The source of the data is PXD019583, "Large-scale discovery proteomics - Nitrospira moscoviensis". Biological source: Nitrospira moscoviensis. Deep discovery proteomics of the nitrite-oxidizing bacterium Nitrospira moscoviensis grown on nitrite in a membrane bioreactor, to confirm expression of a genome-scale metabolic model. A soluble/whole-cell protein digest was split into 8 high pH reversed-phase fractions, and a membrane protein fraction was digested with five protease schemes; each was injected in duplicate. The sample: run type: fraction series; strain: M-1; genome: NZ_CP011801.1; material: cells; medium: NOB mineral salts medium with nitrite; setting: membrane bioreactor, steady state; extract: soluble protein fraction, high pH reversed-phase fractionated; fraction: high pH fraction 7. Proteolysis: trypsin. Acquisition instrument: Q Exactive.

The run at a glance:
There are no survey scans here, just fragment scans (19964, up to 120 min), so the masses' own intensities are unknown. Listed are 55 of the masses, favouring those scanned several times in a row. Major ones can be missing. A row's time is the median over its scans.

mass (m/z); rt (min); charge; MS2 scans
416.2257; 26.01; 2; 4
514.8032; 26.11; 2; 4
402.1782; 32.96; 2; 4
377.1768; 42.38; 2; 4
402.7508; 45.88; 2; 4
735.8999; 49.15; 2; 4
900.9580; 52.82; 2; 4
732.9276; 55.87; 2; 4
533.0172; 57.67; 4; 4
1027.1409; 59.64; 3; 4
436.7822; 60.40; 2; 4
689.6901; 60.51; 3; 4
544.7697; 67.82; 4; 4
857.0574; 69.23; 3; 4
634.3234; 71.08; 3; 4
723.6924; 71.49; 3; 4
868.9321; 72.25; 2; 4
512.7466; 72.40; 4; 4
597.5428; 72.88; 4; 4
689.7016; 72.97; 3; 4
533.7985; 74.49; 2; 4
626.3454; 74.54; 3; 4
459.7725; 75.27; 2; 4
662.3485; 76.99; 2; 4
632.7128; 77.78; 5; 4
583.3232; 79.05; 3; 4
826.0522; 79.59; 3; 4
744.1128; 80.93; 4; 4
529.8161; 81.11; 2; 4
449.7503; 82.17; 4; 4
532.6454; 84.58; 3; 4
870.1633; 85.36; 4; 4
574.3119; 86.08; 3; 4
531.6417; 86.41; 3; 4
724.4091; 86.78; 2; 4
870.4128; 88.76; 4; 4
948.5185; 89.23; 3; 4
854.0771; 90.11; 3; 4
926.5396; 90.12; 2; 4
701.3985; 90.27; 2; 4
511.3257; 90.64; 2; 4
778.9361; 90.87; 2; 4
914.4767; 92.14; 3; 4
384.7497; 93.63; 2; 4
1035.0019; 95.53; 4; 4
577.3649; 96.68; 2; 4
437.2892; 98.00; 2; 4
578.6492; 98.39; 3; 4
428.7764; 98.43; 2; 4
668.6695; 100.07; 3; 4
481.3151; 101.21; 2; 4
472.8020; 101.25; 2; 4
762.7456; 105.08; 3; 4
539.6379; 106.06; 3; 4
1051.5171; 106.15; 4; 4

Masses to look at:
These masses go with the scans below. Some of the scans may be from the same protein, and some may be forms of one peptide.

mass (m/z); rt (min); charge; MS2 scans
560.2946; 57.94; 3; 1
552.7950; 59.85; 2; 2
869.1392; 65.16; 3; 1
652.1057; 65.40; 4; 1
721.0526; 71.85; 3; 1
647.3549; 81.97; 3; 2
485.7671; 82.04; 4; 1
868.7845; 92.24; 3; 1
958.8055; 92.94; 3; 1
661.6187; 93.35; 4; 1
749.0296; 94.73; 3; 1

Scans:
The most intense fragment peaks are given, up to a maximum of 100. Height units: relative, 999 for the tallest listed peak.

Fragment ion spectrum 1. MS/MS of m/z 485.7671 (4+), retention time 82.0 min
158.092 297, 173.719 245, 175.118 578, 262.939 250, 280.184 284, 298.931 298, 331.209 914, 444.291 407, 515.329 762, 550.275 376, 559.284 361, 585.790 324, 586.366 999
Ion assignments:
* 175.118 = y(1) +R
* 331.209 = y(3) +GV
* 444.291 = y(4) +L
* 515.329 = y(5) +A
* 586.366 = y(6) +A
* 559.284 = b(5)
* 550.275 = b(11)^2
* 585.790 = b(12)^2 +A
* 158.092 = y(1)-NH3
What it could be:
1) SSEVRPGETVGAALAALGVR	good
Protein: Threonine--tRNA ligase (thrS, A0A0K2G831)

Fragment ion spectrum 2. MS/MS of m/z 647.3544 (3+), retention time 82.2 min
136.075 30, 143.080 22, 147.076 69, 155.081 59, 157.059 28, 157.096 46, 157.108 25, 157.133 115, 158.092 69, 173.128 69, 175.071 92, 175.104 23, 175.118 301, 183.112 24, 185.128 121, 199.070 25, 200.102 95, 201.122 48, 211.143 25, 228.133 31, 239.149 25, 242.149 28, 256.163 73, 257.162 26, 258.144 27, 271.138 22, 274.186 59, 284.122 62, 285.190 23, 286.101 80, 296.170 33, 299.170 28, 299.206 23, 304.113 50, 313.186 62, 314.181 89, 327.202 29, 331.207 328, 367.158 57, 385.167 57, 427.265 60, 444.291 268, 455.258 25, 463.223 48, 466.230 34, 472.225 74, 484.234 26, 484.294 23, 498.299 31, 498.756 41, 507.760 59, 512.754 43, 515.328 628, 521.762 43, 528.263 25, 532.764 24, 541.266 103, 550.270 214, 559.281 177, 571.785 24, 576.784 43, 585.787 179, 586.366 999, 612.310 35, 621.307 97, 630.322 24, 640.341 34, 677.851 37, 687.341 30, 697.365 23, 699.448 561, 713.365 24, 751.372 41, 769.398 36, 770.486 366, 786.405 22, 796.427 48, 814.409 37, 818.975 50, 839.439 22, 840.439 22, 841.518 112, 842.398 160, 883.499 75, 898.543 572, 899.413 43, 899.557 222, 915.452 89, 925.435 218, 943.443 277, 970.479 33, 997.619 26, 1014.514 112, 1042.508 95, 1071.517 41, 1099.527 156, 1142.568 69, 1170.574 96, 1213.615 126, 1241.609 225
Same neutral mass as scan 1, at another charge and at about the same time. Recurring here: that scan's b(5), b(11)^2, b(12)^2, y(1), y(3), y(4), y(5) and y(6).
Ion assignments:
* 175.118 = y(1) +R
* 274.186 = y(2) +V
* 331.207 = y(3) +G
* 444.291 = y(4) +L
* 515.328 = y(5) +A
* 586.366 = y(6) +A
* 699.448 = y(7) +L
* 770.486 = y(8) +A
* 841.518 = y(9) +A
* 898.543 = y(10) +G
* 997.619 = y(11) +V
* 818.975 = y(17)^2
* 883.499 = y(18)^2 +E
* 175.071 = b(2) +SS
* 304.113 = b(3) +E
* 559.281 = b(5) +VR
* 842.398 = b(8) +PGE
* 943.443 = b(9) +T
* 472.225 = b(9)^2
* 1042.508 = b(10) +V
* 521.762 = b(10)^2
* 1099.527 = b(11) +G
* 550.270 = b(11)^2
* 1170.574 = b(12) +A
* 585.787 = b(12)^2
* 1241.609 = b(13) +A
* 621.307 = b(13)^2
* 677.851 = b(14)^2 +L
* 157.108 = y(1)-H2O
* 158.092 = y(1)-NH3
* 257.162 = y(2)-NH3
* 314.181 = y(3)-NH3
* 427.265 = y(4)-NH3
* 498.299 = y(5)-NH3
* 157.059 = b(2)-H2O
* 286.101 = b(3)-H2O
* 385.167 = b(4)-H2O
* 541.266 = b(5)-H2O
* 271.138 = b(5)-H2O^2
* 925.435 = b(9)-H2O
* 463.223 = b(9)-H2O^2
* 512.754 = b(10)-H2O^2
* 576.784 = b(12)-H2O^2
* 796.427 = b(17)-H2O^2
* 147.076 = a(2)
* 915.452 = a(9)
* 1014.514 = a(10)
* 1142.568 = a(12)
* 1213.615 = a(13)
* 143.080 = internal AA
* 155.081 = internal PG
* 157.096 = internal VG
* 157.133 = internal AL-CO
* 173.128 = internal TV-CO
* 183.112 = internal TV-H2O
* 185.128 = internal AL
* 200.102 = internal GAA
* 201.122 = internal TV
* 228.133 = internal VGA
* 242.149 = internal ALG
* 256.163 = internal AAL
* 258.144 = internal TVG
* 284.122 = internal PGE
* 299.170 = internal VGAA
* 313.186 = internal GAAL
* 327.202 = internal AALA
What it could be:
1) SSEVRPGETVGAALAALGVR	firm
Protein: Threonine--tRNA ligase (thrS, A0A0K2G831)

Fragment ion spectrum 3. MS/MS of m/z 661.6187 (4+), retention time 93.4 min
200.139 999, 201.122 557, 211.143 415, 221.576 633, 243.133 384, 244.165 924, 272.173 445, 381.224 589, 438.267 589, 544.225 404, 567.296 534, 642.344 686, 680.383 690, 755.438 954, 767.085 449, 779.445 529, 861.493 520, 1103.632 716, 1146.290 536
Ion assignments:
* 244.165 = y(2) +PK
* 381.224 = y(3) +H
* 567.296 = y(4) +W
* 680.383 = y(5) +L
* 779.445 = y(6) +V
* 1103.632 = y(10)
* 642.344 = b(6)
* 755.438 = b(7) +L
* 438.267 = y(7)-NH3^2
* 201.122 = internal IS
* 243.133 = internal EL
What it could be:
1) VGKELDLISVQDEIGPGLVLWHPK with an M+1 precursor	good
Protein: Threonine--tRNA ligase (thrS, A0A0K2G831)

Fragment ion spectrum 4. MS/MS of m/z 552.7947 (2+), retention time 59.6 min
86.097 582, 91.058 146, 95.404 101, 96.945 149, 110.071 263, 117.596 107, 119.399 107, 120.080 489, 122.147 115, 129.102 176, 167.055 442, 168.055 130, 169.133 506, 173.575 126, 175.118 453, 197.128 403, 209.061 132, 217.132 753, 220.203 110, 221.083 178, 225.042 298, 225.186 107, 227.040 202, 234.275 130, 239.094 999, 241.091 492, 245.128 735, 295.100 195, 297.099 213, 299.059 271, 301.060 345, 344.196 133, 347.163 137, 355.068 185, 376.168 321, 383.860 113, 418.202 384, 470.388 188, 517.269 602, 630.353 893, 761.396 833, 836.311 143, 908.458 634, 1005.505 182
Ion assignments:
* 175.118 = y(1) +R
* 347.163 = y(3) +GD
* 418.202 = y(4) +A
* 517.269 = y(5) +V
* 630.353 = y(6) +L
* 761.396 = y(7) +M
* 908.458 = y(8) +F
* 1005.505 = y(9) +P
* 197.128 = b(2) +VP
* 344.196 = b(3) +F
* 169.133 = a(2)
* 217.132 = internal PF-CO
* 245.128 = internal PF
* 376.168 = internal PFM
* 86.097 = immonium L/I
* 120.080 = immonium F
What it could be:
1) VPFMLVAGDR	firm
Protein: Threonine--tRNA ligase (thrS, A0A0K2G831)

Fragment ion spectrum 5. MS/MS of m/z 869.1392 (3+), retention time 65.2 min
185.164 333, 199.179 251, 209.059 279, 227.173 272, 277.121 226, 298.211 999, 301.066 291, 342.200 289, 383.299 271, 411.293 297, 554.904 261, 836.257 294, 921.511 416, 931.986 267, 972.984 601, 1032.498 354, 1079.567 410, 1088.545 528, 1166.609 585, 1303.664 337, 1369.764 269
Ion assignments:
* 921.511 = y(8)
* 1079.567 = y(10) +SA
* 1166.609 = y(11) +S
* 1303.664 = y(12) +H
* 972.984 = y(19)^2
* 227.173 = b(2) +II
* 298.211 = b(3) +A
* 411.293 = b(4) +L
* 1032.498 = y(20)-H2O^2
* 199.179 = a(2)
* 383.299 = a(4)
What it could be:
1) IIALLHPVSAEASHSSAYVTAQAIR	good
Protein: Putative P-loop guanosine triphosphatase, CobW-like (NITMOv2_3444, A0A0K2GFW2)

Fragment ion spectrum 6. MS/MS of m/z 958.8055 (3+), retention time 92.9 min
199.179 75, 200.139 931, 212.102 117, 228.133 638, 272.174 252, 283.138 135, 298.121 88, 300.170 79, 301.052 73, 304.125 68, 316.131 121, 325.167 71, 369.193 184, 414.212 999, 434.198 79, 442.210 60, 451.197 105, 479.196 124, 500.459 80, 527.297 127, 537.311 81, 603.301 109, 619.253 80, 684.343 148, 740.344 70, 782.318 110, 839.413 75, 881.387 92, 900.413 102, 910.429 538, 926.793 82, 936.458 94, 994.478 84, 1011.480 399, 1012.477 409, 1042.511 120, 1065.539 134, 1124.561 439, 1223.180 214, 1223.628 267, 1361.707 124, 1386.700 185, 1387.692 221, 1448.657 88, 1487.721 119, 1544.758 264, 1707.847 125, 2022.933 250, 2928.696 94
Ion assignments: -
What it could be: not identified

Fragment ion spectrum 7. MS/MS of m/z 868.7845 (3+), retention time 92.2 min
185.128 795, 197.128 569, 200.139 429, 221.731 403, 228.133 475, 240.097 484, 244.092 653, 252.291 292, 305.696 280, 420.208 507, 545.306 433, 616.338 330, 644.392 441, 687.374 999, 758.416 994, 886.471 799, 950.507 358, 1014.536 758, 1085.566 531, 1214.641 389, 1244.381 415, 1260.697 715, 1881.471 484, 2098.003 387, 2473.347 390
Ion assignments:
* 545.306 = y(4)
* 616.338 = y(5) +A
* 687.374 = y(6) +A
* 758.416 = y(7) +A
* 886.471 = y(8) +Q
* 1014.536 = y(9) +Q
* 1085.566 = y(10) +A
* 644.392 = b(5)
* 950.507 = b(17)-H2O^2
* 200.139 = internal VQ-CO
* 228.133 = internal VQ
What it could be:
1) FRVQIGQFLTEAEAQQAAAQLER	good
Protein: Probable endolytic peptidoglycan transglycosylase RlpA (rlpA, A0A0K2GDM7)

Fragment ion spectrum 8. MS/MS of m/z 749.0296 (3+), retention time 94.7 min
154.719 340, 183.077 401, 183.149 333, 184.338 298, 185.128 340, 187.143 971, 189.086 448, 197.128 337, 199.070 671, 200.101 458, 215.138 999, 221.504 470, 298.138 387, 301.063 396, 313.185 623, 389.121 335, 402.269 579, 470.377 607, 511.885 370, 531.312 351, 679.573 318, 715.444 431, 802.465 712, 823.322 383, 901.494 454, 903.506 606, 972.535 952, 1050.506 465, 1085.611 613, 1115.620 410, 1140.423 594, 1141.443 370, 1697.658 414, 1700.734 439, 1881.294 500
Ion assignments:
* 402.269 = y(4)
* 531.312 = y(5) +E
* 802.465 = y(8) +SAL
* 903.506 = y(9) +T
* 199.070 = b(2)-H2O
* 298.138 = b(3)-H2O
* 823.322 = b(8)-H2O
* 1140.423 = b(10)-H2O
* 189.086 = a(2)
What it could be:
1) ESVGSDEHWMLATSALEAALK	good
Protein: Threonine--tRNA ligase (thrS, A0A0K2G831)

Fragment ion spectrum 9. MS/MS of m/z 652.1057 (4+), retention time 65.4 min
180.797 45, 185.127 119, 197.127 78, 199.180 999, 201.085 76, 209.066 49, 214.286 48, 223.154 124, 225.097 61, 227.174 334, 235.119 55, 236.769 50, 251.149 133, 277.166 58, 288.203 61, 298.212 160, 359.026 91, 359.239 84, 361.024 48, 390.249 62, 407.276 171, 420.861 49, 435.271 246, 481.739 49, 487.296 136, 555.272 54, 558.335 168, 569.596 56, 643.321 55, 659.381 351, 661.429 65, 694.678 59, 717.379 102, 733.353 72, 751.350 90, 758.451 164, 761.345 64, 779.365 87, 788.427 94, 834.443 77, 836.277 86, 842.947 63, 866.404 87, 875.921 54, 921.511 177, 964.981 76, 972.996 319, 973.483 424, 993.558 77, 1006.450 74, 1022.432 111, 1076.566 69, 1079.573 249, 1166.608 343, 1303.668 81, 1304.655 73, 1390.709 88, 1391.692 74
Same neutral mass as scan 5, at another charge and at about the same time. Shared peaks include scan 5's b(2), b(3), y(8), y(10), y(11), y(12) and y(19)^2.
Ion assignments:
* 288.203 = y(2) +IR
* 359.239 = y(3) +A
* 487.296 = y(4) +Q
* 558.335 = y(5) +A
* 659.381 = y(6) +T
* 758.451 = y(7) +V
* 921.511 = y(8) +Y
* 1079.573 = y(10) +SA
* 1166.608 = y(11) +S
* 1303.668 = y(12) +H
* 1390.709 = y(13) +S
* 972.996 = y(19)^2
* 694.678 = y(20)^3 +H
* 227.174 = b(2) +II
* 298.212 = b(3) +A
* 661.429 = b(6) +LLH
* 842.947 = b(17)^2
* 866.404 = y(17)-NH3^2
* 199.180 = a(2)
* 185.127 = internal IA
* 197.127 = internal PV
* 201.085 = internal AE
* 223.154 = internal LH-CO
* 225.097 = internal SH
* 235.119 = internal HP
* 251.149 = internal LH
* 435.271 = internal ALLH
* 555.272 = internal PVSAEA
What it could be:
1) IIALLHPVSAEASHSSAYVTAQAIR	firm
Protein: Putative P-loop guanosine triphosphatase, CobW-like (NITMOv2_3444, A0A0K2GFW2)

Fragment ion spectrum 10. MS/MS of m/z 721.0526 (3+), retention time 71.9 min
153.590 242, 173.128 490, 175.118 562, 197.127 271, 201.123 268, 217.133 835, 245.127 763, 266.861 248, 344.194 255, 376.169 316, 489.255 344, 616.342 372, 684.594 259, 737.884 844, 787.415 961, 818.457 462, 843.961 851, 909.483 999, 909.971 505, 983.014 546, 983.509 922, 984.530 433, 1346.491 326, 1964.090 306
Relative to scan 4, this peptide measures about 1056.56 Da heavier. The peaks in common include scan 4's b(2), b(3) and y(1).
Ion assignments:
* 175.118 = y(1) +R
* 616.342 = y(11)^2
* 737.884 = y(14)^2 +AGD
* 787.415 = y(15)^2 +V
* 843.961 = y(16)^2 +L
* 909.483 = y(17)^2 +M
* 983.014 = y(18)^2 +F
* 197.127 = b(2) +VP
* 344.194 = b(3) +F
* 173.128 = internal LS-CO
* 201.123 = internal LS
* 217.133 = internal PF-CO
* 245.127 = internal PF
* 376.169 = internal PFM
* 489.255 = internal PFML
* 983.509 = y(18)^2 M+1
What it could be:
1) VPFMLVAGDREVQSGTLSVR	good
Protein: Threonine--tRNA ligase (thrS, A0A0K2G831)

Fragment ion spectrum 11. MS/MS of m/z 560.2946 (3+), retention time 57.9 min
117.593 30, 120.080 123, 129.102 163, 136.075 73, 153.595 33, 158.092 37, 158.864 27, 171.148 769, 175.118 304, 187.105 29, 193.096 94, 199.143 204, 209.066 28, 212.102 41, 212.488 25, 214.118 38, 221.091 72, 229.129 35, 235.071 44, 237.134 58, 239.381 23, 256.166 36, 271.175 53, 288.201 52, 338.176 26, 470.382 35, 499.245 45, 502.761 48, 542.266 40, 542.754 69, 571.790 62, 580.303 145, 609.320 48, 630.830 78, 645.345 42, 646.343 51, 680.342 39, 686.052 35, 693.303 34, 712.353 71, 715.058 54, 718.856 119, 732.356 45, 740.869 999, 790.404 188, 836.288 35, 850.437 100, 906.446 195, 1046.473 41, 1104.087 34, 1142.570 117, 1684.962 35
Ion assignments:
* 175.118 = y(1) +R
* 288.201 = y(2) +L
* 906.446 = y(8)
* 580.303 = y(10)^2 +PR
* 630.830 = y(11)^2 +T
* 712.353 = y(12)^2 +Y
* 740.869 = y(13)^2 +G
* 790.404 = y(14)^2 +V
* 199.143 = b(2) +VV
* 256.166 = b(3) +G
* 158.092 = y(1)-NH3
* 271.175 = y(2)-NH3
* 1142.570 = y(10)-NH3
* 571.790 = y(10)-NH3^2
* 732.356 = y(13)-NH3^2
* 171.148 = a(2)
* 193.096 = internal GY-CO
* 221.091 = internal GY
* 120.080 = immonium F
* 136.075 = immonium Y
What it could be:
1) VVGYTPRPEGMGFLR	firm
Protein: Probable endolytic peptidoglycan transglycosylase RlpA (rlpA, A0A0K2GDM7)

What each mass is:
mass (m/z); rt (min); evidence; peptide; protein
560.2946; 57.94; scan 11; VVGYTPRPEGMGFLR; rlpA
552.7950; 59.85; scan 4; VPFMLVAGDR; thrS
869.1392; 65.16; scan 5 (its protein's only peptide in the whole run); IIALLHPVSAEASHSSAYVTAQAIR; Putative P-loop guanosine triphosphatase, CobW-like (A0A0K2GFW2) (rests on one peptide)
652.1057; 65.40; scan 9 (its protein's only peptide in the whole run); IIALLHPVSAEASHSSAYVTAQAIR; Putative P-loop guanosine triphosphatase, CobW-like (A0A0K2GFW2) (rests on one peptide)
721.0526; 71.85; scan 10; VPFMLVAGDREVQSGTLSVR; thrS
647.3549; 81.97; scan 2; SSEVRPGETVGAALAALGVR; thrS
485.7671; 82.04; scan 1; SSEVRPGETVGAALAALGVR; thrS
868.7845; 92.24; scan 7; FRVQIGQFLTEAEAQQAAAQLER; rlpA
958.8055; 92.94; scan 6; no label; -
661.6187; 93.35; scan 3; VGKELDLISVQDEIGPGLVLWHPK with an M+1 precursor; thrS
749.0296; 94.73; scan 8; ESVGSDEHWMLATSALEAALK; thrS

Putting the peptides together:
- Scans 1, 2, 3, 4, 8 and 10: 5 peptides of Threonine--tRNA ligase (thrS, A0A0K2G831). These scans cover residues 10-29, 245-268, 426-446 and 590-609 of its 643 residues.
- Scans 7 and 11: 2 peptides of Probable endolytic peptidoglycan transglycosylase RlpA (rlpA, A0A0K2GDM7). These scans cover residues 135-149 and 188-210 of its 224 residues.